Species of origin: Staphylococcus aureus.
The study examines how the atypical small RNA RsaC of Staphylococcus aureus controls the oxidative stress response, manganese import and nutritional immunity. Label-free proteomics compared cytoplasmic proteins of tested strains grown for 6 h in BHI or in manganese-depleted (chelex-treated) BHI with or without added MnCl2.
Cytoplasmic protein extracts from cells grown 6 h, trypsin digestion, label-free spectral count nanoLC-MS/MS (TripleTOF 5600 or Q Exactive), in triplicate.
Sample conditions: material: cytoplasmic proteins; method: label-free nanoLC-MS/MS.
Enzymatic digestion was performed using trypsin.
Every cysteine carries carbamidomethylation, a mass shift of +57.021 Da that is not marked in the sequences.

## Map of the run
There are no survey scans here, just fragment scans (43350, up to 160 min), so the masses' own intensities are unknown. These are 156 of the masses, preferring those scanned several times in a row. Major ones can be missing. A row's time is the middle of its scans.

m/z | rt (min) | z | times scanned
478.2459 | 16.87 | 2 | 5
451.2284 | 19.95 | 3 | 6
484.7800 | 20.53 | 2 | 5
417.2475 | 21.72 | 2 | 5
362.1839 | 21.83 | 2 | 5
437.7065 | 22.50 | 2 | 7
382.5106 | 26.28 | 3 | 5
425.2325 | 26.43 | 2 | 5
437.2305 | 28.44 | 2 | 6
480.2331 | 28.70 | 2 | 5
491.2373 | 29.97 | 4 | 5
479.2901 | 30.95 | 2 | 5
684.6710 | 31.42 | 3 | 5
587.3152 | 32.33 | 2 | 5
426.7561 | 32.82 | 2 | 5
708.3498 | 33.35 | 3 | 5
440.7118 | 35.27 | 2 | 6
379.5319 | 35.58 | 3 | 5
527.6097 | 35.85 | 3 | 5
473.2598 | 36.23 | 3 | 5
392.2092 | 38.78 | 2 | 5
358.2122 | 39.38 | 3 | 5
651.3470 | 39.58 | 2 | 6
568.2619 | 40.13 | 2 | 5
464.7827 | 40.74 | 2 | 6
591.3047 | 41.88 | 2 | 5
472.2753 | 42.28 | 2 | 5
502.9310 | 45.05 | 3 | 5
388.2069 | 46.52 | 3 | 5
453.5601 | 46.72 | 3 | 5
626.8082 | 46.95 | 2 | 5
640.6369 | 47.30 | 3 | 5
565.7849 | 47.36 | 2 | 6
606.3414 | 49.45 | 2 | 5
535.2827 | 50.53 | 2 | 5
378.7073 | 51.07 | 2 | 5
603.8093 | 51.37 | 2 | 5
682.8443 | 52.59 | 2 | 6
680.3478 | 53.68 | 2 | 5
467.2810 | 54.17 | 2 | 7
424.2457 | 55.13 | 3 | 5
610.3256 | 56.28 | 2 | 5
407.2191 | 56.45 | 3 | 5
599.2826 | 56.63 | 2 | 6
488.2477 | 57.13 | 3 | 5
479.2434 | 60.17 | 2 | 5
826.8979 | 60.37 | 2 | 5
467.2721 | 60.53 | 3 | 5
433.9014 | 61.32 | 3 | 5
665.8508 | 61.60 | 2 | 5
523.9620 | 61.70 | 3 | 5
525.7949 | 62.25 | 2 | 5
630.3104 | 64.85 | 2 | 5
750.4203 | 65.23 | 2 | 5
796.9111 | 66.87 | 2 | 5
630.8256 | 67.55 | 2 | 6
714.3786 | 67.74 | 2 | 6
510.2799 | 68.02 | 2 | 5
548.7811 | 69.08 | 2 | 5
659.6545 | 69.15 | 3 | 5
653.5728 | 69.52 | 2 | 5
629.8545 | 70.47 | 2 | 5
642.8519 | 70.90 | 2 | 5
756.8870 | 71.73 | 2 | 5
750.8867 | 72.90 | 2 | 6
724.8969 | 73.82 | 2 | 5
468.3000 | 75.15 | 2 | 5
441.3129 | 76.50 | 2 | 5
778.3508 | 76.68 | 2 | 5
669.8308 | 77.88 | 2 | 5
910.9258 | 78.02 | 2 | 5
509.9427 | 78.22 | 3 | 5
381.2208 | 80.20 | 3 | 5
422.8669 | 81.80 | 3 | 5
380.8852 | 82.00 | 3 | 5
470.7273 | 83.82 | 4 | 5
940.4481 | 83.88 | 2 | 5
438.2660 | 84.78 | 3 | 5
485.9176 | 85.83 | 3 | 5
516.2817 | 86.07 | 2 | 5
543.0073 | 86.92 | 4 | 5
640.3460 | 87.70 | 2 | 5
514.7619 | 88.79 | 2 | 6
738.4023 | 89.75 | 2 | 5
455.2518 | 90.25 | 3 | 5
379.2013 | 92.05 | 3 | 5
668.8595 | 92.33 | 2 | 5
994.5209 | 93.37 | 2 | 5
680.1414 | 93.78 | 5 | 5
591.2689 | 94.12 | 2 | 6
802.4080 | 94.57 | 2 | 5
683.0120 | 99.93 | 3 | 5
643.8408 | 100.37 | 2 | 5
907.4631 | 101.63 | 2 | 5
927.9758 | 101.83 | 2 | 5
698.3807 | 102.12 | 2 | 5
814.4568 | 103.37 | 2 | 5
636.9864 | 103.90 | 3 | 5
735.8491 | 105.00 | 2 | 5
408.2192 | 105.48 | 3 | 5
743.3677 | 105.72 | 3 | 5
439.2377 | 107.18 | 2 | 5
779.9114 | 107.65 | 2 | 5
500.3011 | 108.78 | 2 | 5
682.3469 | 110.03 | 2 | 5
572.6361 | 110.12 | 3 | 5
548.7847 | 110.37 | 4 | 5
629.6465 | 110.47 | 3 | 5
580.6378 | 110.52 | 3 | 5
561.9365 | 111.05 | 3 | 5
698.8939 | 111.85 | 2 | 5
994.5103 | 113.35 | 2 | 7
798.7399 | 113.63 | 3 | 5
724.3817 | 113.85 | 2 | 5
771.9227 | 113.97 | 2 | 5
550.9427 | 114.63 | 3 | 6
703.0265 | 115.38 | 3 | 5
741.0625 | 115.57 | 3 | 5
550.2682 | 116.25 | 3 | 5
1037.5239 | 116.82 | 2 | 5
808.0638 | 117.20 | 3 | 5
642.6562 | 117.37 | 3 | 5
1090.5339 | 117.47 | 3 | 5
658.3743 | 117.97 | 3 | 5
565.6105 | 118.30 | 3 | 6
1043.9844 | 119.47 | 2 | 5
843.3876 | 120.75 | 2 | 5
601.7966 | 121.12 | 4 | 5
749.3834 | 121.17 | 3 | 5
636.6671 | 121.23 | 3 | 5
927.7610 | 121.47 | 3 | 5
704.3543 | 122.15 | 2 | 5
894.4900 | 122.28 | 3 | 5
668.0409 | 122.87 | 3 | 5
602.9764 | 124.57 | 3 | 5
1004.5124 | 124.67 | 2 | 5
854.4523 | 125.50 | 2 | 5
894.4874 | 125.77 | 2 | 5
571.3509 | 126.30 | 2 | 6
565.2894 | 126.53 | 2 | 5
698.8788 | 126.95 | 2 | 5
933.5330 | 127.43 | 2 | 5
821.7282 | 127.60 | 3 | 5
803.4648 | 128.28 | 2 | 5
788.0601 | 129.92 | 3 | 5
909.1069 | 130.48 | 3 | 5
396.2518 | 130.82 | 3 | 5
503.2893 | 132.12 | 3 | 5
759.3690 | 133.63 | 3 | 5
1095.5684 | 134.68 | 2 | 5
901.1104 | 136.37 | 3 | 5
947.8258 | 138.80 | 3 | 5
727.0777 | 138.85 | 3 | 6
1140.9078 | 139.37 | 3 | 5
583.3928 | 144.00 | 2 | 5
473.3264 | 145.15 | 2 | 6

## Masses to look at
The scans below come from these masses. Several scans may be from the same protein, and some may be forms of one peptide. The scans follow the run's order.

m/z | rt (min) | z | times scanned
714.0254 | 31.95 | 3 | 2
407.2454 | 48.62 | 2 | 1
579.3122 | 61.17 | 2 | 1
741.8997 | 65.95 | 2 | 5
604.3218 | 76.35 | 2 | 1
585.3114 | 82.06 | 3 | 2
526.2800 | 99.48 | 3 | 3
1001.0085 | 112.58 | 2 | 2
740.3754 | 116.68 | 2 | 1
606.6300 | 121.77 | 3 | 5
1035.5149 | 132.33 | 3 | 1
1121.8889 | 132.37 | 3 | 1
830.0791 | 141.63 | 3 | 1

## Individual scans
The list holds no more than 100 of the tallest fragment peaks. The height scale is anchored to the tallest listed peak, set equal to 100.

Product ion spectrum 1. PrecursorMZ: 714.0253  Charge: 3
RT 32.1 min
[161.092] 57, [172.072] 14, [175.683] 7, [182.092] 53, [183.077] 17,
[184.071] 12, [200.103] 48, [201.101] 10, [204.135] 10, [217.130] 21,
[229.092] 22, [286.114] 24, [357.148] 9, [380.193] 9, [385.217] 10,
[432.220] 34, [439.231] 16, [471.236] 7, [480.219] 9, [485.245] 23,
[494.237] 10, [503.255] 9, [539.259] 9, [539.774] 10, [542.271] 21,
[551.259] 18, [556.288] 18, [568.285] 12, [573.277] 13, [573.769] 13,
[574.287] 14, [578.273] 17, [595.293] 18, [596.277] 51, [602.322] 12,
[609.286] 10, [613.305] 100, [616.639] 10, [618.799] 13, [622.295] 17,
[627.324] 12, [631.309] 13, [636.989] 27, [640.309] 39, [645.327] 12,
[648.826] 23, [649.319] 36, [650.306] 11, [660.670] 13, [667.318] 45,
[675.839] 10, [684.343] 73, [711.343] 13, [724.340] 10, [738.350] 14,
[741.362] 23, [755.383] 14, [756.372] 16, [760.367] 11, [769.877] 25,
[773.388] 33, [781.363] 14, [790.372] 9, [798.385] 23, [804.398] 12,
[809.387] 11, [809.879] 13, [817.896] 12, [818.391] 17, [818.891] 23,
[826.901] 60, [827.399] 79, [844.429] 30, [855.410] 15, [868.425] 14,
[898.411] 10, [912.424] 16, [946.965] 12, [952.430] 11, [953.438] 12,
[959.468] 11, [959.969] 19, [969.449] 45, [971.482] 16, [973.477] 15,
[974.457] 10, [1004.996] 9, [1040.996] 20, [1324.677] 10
Call: no confident match

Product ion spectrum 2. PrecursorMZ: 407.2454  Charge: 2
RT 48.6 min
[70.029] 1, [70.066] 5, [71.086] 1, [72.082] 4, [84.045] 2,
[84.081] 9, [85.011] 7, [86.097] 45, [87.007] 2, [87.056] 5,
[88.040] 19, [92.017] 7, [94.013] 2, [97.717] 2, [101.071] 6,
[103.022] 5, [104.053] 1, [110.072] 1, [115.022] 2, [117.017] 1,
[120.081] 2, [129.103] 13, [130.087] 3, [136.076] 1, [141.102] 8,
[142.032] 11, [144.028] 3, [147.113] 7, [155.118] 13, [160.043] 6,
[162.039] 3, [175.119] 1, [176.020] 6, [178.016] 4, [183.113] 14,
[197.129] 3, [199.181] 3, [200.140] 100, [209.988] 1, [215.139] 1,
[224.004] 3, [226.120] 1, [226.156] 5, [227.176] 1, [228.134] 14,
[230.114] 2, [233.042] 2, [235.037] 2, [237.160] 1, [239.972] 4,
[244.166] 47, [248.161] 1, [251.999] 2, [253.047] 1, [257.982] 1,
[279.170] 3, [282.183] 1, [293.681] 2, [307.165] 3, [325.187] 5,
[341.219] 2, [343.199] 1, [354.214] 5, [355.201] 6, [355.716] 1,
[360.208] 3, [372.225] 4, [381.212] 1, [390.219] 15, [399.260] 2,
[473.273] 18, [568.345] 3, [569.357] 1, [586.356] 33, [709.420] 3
Call: NILTQPK (99%)
Protein: ATP-dependent Clp protease ATP-binding subunit ClpX (clpX, P63789)
Fragment annotation: 70.066 Imm-P; 84.045 Imm-Q-NH3; 84.081 Imm-K-NH3; 86.097 Imm-L/I; 87.056 a1; 101.071 Imm-Q; 129.103 y1-H2O; 130.087 y1-NH3; 147.113 y1; 197.129 int LT-H2O; 199.181 int IL-CO; 200.140 a2; 215.139 int LT; 226.120 int QP; 226.156 y2-H2O; 227.176 int IL; 228.134 b2; 230.114 int TQ; 244.166 y2; 293.681 y5++; 325.187 int LTQ-H2O; 341.219 b3; 343.199 int LTQ; 354.214 y3-H2O; 355.201 y3-NH3; 372.225 y3; 473.273 y4; 568.345 y5-H2O; 586.356 y5

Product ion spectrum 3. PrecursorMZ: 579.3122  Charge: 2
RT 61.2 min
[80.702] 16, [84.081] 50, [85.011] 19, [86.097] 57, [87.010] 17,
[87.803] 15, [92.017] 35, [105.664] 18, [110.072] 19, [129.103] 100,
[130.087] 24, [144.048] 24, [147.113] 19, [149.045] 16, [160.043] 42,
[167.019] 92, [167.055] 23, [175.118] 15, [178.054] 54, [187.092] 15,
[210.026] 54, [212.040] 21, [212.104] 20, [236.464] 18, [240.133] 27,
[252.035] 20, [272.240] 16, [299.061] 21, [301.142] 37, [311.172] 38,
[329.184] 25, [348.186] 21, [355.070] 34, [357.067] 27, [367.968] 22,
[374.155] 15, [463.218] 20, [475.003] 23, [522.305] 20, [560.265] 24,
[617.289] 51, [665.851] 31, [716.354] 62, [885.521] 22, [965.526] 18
Call: GVTAIVGPN(+0.98)GSGK (98%)
Protein: Chromosome partition protein Smc (smc, A0AAN1ZNG0)
Fragment annotation: 84.081 Imm-K-NH3; 86.097 Imm-L/I; 129.103 a2; 130.087 y1-NH3; 147.113 y1; 240.133 b3-H2O; 311.172 b4-H2O; 329.184 b4; 348.186 y4; 463.218 y5; 560.265 y6; 617.289 y7; 716.354 y8

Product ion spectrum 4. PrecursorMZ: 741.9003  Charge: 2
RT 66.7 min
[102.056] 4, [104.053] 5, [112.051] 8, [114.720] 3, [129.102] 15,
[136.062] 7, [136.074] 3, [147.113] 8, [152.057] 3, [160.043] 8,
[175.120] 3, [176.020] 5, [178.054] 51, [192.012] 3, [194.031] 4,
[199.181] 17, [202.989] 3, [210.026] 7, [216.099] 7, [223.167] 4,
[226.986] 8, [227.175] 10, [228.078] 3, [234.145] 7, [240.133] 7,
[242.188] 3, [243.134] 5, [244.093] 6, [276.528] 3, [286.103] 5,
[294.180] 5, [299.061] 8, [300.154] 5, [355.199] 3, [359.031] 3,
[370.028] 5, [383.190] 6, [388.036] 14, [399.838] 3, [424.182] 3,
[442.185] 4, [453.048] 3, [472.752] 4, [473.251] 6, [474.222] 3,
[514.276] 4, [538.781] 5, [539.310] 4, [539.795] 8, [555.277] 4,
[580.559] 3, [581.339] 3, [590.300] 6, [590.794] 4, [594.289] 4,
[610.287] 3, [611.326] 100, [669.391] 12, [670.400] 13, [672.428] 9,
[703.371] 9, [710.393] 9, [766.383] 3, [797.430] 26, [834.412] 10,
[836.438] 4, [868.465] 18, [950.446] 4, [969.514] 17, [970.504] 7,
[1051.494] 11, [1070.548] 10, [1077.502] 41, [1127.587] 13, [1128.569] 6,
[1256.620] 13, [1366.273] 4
Call: ILEGTTASVPPQGGR (99%)
Protein: ATP-dependent Clp protease ATP-binding subunit ClpX (clpX, P63789)
Fragment annotation: 102.056 Imm-E; 175.120 y1; 199.181 a2; 227.175 b2; 294.180 int VPP; 300.154 int LEG; 355.199 int ASVP; 514.276 y5; 594.289 y6-NH3; 611.326 y6; 710.393 y7; 797.430 y8; 868.465 y9; 969.514 b10; 1070.548 y11; 1127.587 y12; 1256.620 y13

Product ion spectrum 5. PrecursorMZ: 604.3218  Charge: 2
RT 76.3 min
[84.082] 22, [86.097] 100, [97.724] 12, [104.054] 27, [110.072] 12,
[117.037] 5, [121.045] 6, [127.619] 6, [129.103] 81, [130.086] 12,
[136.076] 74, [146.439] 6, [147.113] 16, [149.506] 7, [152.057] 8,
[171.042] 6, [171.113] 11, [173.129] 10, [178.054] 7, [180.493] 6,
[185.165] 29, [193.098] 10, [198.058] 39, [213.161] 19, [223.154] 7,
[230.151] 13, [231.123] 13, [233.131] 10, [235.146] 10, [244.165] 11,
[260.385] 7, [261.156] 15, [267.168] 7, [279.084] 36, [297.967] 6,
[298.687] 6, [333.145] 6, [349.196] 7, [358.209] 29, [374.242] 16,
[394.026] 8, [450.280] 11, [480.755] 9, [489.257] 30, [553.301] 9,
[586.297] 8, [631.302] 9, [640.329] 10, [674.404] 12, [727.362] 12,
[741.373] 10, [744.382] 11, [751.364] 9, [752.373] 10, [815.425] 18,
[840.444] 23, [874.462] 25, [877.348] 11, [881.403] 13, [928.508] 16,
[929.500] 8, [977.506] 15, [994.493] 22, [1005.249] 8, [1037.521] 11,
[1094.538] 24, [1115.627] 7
Call: IGYGDNTIINK (99%)
Protein: ABC transporter ATP-binding protein (G0Z31_00925, A0AAP7EL89)
Fragment annotation: 84.082 Imm-K-NH3; 86.097 Imm-L/I; 129.103 y1-H2O; 130.086 y1-NH3; 136.076 Imm-Y; 147.113 y1; 171.113 b2; 261.156 y2; 374.242 y3; 874.462 y8; 1037.521 y9; 1094.538 y10
Probably co-isolated: M(+15.99)MIALDGTPNK/2 at m/z 603.80, with 279.084 b2; 358.209 y3; 631.302 y6; 815.425 y8; 928.508 y9

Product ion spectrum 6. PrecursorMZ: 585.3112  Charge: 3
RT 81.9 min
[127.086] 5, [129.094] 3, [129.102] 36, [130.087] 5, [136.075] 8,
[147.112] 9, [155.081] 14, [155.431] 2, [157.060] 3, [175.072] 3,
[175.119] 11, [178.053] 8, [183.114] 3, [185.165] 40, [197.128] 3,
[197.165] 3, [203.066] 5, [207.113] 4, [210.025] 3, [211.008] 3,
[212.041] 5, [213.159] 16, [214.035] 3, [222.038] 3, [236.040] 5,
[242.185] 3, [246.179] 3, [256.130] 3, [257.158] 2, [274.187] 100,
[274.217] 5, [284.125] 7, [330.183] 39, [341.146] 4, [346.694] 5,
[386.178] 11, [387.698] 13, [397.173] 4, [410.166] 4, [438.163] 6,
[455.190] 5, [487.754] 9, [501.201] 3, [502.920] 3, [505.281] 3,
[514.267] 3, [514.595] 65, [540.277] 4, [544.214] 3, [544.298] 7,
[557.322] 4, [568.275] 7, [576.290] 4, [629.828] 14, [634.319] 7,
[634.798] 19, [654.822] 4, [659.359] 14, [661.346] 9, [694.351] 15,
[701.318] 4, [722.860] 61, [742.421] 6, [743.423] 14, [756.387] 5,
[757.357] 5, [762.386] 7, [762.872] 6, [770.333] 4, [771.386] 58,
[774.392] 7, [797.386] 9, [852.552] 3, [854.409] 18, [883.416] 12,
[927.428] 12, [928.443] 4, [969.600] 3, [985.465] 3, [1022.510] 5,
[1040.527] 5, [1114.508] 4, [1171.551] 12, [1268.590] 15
Call: unidentified

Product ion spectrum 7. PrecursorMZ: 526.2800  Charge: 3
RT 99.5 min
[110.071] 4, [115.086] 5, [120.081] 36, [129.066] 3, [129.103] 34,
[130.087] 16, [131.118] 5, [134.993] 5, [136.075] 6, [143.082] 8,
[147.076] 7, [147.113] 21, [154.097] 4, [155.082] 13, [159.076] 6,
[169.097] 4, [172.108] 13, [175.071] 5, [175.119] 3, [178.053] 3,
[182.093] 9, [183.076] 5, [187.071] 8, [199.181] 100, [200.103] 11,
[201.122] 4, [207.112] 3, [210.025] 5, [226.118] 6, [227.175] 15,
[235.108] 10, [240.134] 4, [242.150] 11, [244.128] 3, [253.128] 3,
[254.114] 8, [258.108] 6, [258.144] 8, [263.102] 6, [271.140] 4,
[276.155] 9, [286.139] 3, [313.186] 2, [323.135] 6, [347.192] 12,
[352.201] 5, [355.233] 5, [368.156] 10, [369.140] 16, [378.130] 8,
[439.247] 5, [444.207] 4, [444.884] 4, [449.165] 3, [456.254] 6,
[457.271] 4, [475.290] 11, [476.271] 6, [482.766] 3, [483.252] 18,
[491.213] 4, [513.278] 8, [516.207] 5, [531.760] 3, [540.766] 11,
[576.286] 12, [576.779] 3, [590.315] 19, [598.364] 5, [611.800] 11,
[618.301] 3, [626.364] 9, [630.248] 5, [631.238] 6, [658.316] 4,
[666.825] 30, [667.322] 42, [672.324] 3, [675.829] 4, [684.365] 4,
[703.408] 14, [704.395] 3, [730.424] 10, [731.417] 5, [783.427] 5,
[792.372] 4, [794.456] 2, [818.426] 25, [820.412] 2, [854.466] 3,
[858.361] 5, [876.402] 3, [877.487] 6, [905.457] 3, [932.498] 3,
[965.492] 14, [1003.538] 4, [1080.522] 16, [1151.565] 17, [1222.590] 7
Call: LIQAADFDIDKAEK (99%)
Protein: ATP-dependent Clp protease ATP-binding subunit ClpX (clpX, P63789)
Fragment annotation: 115.086 int AA-CO; 120.081 Imm-F; 129.103 y1-H2O; 130.087 y1-NH3; 143.082 int AA; 147.113 y1; 159.076 int AD-CO; 172.108 int QA-CO; 187.071 int AD; 199.181 a2; 200.103 int QA; 227.175 b2; 235.108 int DF-CO; 242.150 int IQ; 244.128 int DK; 258.108 int AAD; 258.144 y2-H2O; 263.102 int DF; 271.140 int QAA; 276.155 y2; 313.186 int IQA; 347.192 y3; 352.201 y6++; 355.233 b3; 378.130 int DFD; 444.207 int DKAE; 449.165 int ADFD; 457.271 y4-H2O; 475.290 y4; 483.252 y8++; 491.213 int DFDI; 531.760 y9-H2O++; 540.766 y9++; 576.286 y10++; 590.315 y5; 611.800 y11++; 666.825 y12-H2O++; 667.322 y12-NH3++; 675.829 y12++; 818.426 y7; 965.492 y8; 1080.522 y9; 1151.565 y10; 1222.590 y11

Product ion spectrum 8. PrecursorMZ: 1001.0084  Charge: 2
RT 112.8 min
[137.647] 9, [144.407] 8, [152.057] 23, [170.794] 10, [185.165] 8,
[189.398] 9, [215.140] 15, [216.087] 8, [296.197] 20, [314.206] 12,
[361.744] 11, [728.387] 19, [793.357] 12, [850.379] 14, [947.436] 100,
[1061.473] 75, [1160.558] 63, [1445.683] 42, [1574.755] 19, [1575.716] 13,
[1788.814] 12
Call: IVTLEGDIVNPGGSMTGGGAR (90%)
Protein: Chromosome partition protein Smc (smc, A0AAN1ZNG0)
Fragment annotation: 185.165 a2; 215.140 int TL; 296.197 b3-H2O; 314.206 b3; 728.387 b7; 793.357 y9; 850.379 y10; 947.436 y11; 1061.473 y12; 1160.558 y13; 1445.683 y16

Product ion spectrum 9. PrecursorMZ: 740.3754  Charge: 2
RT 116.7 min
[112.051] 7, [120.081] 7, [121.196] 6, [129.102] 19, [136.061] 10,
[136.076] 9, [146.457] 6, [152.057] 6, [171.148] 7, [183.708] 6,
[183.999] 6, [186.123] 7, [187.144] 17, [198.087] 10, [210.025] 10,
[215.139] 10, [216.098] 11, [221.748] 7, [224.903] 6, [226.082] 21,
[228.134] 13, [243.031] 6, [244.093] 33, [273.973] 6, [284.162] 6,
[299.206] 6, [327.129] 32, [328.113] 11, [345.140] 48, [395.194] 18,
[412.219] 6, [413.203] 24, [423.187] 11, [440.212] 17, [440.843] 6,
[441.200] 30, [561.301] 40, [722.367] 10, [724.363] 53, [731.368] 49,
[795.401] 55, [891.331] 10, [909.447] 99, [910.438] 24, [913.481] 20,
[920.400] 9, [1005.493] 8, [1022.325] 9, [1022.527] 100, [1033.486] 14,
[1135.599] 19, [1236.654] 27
Call: QDTILNAYGLTRD (99%)
Protein: Endoribonuclease YbeY (ybeY, P67136)
Fragment annotation: 136.076 Imm-Y; 187.144 int TI-CO; 215.139 int TI; 216.098 a2; 226.082 b2-H2O; 228.134 int LN; 244.093 b2; 327.129 b3-H2O; 328.113 b3-NH3; 345.140 b3; 440.212 b4-H2O; 441.200 b4-NH3; 561.301 y5; 724.363 y6; 731.368 prec-H2O++; 795.401 y7; 909.447 y8; 1005.493 y9-NH3; 1022.527 y9; 1236.654 y11

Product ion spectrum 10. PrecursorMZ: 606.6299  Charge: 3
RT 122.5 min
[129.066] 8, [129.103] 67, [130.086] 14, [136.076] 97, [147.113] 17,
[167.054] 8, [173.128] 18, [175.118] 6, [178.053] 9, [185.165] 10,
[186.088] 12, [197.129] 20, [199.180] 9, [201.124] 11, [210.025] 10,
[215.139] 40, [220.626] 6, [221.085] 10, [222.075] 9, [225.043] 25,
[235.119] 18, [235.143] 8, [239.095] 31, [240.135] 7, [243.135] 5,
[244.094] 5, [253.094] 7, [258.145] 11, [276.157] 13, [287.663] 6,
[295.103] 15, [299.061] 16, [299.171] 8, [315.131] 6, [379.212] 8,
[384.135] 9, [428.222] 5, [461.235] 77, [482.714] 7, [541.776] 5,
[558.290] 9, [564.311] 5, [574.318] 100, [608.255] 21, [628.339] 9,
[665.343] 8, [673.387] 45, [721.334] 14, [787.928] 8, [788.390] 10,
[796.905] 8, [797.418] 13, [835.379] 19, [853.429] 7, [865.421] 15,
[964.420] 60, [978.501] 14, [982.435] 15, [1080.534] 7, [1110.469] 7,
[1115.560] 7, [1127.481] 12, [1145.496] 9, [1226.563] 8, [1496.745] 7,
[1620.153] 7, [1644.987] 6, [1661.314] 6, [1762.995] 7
Call: EIMDHLNEYVIGQEK (99%)
Protein: ATP-dependent Clp protease ATP-binding subunit ClpX (clpX, P63789)
Fragment annotation: 129.103 y1-H2O; 130.086 y1-NH3; 136.076 Imm-Y; 147.113 y1; 186.088 int GQ; 215.139 a2; 243.135 b2; 244.094 int NE; 253.094 int DH; 258.145 y2-H2O; 276.157 y2; 287.663 y5++; 299.171 int IGQ; 315.131 int GQE; 384.135 int MDH; 461.235 y4; 482.714 b8-H2O++; 574.318 y5; 608.255 b5-H2O; 665.343 y11++; 673.387 y6; 721.334 b6-H2O; 788.390 y13++; 835.379 b7-H2O; 964.420 b8-H2O; 982.435 b8; 1127.481 b9-H2O; 1145.496 b9; 1226.563 b10-H2O

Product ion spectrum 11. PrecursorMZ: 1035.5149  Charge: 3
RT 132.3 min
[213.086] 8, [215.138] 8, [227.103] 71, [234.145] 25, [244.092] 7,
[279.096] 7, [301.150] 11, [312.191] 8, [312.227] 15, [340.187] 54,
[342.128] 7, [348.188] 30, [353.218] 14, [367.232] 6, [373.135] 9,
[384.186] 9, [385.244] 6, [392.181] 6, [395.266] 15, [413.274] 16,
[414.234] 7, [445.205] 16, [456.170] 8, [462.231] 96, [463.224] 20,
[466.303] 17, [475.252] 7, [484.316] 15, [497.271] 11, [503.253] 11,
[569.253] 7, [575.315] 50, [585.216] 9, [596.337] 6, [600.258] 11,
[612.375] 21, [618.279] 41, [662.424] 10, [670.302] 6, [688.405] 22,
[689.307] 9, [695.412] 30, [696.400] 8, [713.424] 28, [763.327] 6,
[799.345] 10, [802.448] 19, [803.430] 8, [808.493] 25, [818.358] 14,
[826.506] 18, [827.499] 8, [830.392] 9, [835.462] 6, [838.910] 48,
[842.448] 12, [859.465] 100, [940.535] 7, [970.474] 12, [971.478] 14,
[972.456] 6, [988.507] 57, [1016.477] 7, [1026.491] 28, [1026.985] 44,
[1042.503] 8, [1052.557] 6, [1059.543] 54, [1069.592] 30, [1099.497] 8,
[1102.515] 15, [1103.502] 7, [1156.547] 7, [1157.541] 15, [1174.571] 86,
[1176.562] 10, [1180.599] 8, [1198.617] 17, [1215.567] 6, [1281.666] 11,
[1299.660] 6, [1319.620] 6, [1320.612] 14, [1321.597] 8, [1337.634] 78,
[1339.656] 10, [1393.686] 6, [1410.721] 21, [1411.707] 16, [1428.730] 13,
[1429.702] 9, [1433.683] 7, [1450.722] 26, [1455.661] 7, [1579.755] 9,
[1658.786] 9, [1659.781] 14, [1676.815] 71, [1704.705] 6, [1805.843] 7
Call: VVITAQTINEETEPELYDAEGNLINNSK (99%)
Protein: ATP-dependent Clp protease ATP-binding subunit ClpX (clpX, P63789)
Fragment annotation: 215.138 int IT; 227.103 int EP; 234.145 y2; 244.092 int NE; 279.096 int YD; 301.150 int TAQ; 312.227 b3; 340.187 int PEL; 348.188 y3; 373.135 int NEE; 385.244 int VITA; 392.181 int LYD; 395.266 b4-H2O; 413.274 b4; 414.234 int ITAQ; 445.205 y4-NH3; 462.231 y4; 466.303 b5-H2O; 484.316 b5; 503.253 int PELY; 575.315 y5; 612.375 b6; 618.279 int PELYD; 688.405 y6; 695.412 b7-H2O; 696.400 b7-NH3; 713.424 b7; 802.448 y7; 808.493 b8-H2O; 826.506 b8; 830.392 y15-NH3++; 838.910 y15++; 842.448 y8-NH3; 859.465 y8; 940.535 b9; 971.478 y9-NH3; 988.507 y9; 1042.503 y10-NH3; 1052.557 b10-NH3; 1059.543 y10; 1069.592 b10; 1156.547 y11-H2O; 1157.541 y11-NH3; 1174.571 y11; 1198.617 b11; 1281.666 b12-H2O; 1319.620 y12-H2O; 1320.612 y12-NH3; 1337.634 y12; 1410.721 b13-H2O; 1411.707 b13-NH3; 1428.730 b13; 1433.683 y13-NH3; 1450.722 y13; 1579.755 y14; 1658.786 y15-H2O; 1659.781 y15-NH3; 1676.815 y15; 1805.843 y16

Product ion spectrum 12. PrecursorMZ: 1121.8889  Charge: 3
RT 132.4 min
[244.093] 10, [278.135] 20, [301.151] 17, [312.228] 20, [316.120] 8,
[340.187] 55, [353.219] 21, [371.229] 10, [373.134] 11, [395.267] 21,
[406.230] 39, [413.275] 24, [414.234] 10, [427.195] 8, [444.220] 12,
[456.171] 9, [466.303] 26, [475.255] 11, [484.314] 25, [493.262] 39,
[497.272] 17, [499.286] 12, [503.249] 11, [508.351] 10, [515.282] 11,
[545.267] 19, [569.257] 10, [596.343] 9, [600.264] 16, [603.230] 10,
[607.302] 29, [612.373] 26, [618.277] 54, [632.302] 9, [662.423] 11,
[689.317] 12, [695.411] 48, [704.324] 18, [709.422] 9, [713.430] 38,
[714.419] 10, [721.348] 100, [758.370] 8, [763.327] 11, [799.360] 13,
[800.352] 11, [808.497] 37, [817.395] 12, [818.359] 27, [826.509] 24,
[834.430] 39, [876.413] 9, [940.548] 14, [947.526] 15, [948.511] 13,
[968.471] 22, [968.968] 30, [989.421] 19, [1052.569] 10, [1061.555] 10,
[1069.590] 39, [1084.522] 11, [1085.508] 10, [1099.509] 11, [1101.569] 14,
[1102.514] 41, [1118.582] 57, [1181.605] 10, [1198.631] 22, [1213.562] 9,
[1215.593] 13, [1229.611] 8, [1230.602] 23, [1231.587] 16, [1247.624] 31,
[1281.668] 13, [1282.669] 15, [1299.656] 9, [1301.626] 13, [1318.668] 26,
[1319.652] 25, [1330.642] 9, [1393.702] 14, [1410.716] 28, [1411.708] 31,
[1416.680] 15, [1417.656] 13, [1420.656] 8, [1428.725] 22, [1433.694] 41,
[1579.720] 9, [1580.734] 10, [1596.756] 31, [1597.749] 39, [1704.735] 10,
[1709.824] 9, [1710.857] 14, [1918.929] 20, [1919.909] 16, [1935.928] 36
Relative to scan 11, this peptide measures about 259.12 Da heavier. The peaks in common include scan 11's b5, b6, b7, b8, b9, b10, b11 and b13. Moved by the same mass: that scan's y2 to 493.262 (y5 here), y3 to 607.302 (y6 here), y4 to 721.348 (y7 here), y5 to 834.430 (y8 here), y6 to 947.526 (y9 here).
Call: VVITAQTINEETEPELYDAEGNLINNSKTSA (99%)
Protein: ATP-dependent Clp protease ATP-binding subunit ClpX (clpX, P63789)
Fragment annotation: 244.093 int NE; 278.135 y3; 301.151 int TAQ; 312.228 b3; 340.187 int PEL; 373.134 int NEE; 395.267 b4-H2O; 406.230 y4; 413.275 b4; 414.234 int ITAQ; 444.220 int NNSK; 466.303 b5-H2O; 475.255 y5-H2O; 484.314 b5; 493.262 y5; 503.249 int PELY; 607.302 y6; 612.373 b6; 618.277 int PELYD; 689.317 int PELYDA; 695.411 b7-H2O; 704.324 y7-NH3; 713.430 b7; 721.348 y7; 808.497 b8-H2O; 826.509 b8; 834.430 y8; 940.548 b9; 947.526 y9; 968.471 y18++; 968.968 y18++ M+1; 1052.569 b10-NH3; 1061.555 y10; 1069.590 b10; 1101.569 y11-NH3; 1118.582 y11; 1181.605 b11-NH3; 1198.631 b11; 1229.611 y12-H2O; 1230.602 y12-NH3; 1247.624 y12; 1281.668 b12-H2O; 1282.669 b12-NH3; 1301.626 y13-NH3; 1318.668 y13; 1410.716 b13-H2O; 1411.708 b13-NH3; 1428.725 b13; 1433.694 y14; 1579.720 y15-NH3; 1580.734 y15-NH3 M+1; 1596.756 y15; 1597.749 y15 M+1; 1709.824 y16; 1918.929 y18-NH3; 1935.928 y18

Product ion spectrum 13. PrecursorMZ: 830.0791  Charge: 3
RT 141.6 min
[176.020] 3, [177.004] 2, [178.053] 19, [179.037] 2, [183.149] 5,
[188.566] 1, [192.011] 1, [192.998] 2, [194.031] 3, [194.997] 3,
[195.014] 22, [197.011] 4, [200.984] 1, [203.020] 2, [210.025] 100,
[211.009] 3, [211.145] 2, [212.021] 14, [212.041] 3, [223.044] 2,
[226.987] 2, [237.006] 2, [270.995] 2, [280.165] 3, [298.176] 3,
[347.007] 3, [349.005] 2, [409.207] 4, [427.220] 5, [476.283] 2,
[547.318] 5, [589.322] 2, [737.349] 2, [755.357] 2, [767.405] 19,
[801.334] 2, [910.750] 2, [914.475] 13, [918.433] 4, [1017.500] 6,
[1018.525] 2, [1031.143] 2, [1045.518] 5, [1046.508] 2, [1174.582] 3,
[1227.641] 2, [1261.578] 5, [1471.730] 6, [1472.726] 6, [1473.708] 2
Call: no reliable match

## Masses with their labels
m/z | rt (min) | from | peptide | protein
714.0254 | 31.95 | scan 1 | unknown | -
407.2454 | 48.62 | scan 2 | NILTQPK | clpX
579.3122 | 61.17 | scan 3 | GVTAIVGPN(+0.98)GSGK | smc
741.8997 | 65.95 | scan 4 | ILEGTTASVPPQGGR | clpX
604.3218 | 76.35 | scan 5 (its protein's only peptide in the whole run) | IGYGDNTIINK | ABC transporter ATP-binding protein (A0AAP7EL89) (rests on one peptide)
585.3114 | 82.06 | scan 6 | unknown | -
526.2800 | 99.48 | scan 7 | LIQAADFDIDKAEK | clpX
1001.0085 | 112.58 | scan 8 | IVTLEGDIVNPGGSMTGGGAR | smc
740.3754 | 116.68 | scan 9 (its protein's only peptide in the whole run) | QDTILNAYGLTRD | ybeY (rests on one peptide)
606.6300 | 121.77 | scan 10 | EIMDHLNEYVIGQEK | clpX
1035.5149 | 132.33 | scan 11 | VVITAQTINEETEPELYDAEGNLINNSK | clpX
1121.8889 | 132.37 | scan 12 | VVITAQTINEETEPELYDAEGNLINNSKTSA | clpX
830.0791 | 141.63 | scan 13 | unknown | -

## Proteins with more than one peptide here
- Scans 2, 4, 7, 10, 11 and 12: 6 peptides of ATP-dependent Clp protease ATP-binding subunit ClpX (clpX, P63789). These scans cover residues 66-80, 163-176, 212-226, 318-324 and 390-420 of its 420 residues.
- Scans 3 and 8: 2 peptides of Chromosome partition protein Smc (smc, A0AAN1ZNG0). These scans cover residues 26-38 and 648-668 of its 1188 residues.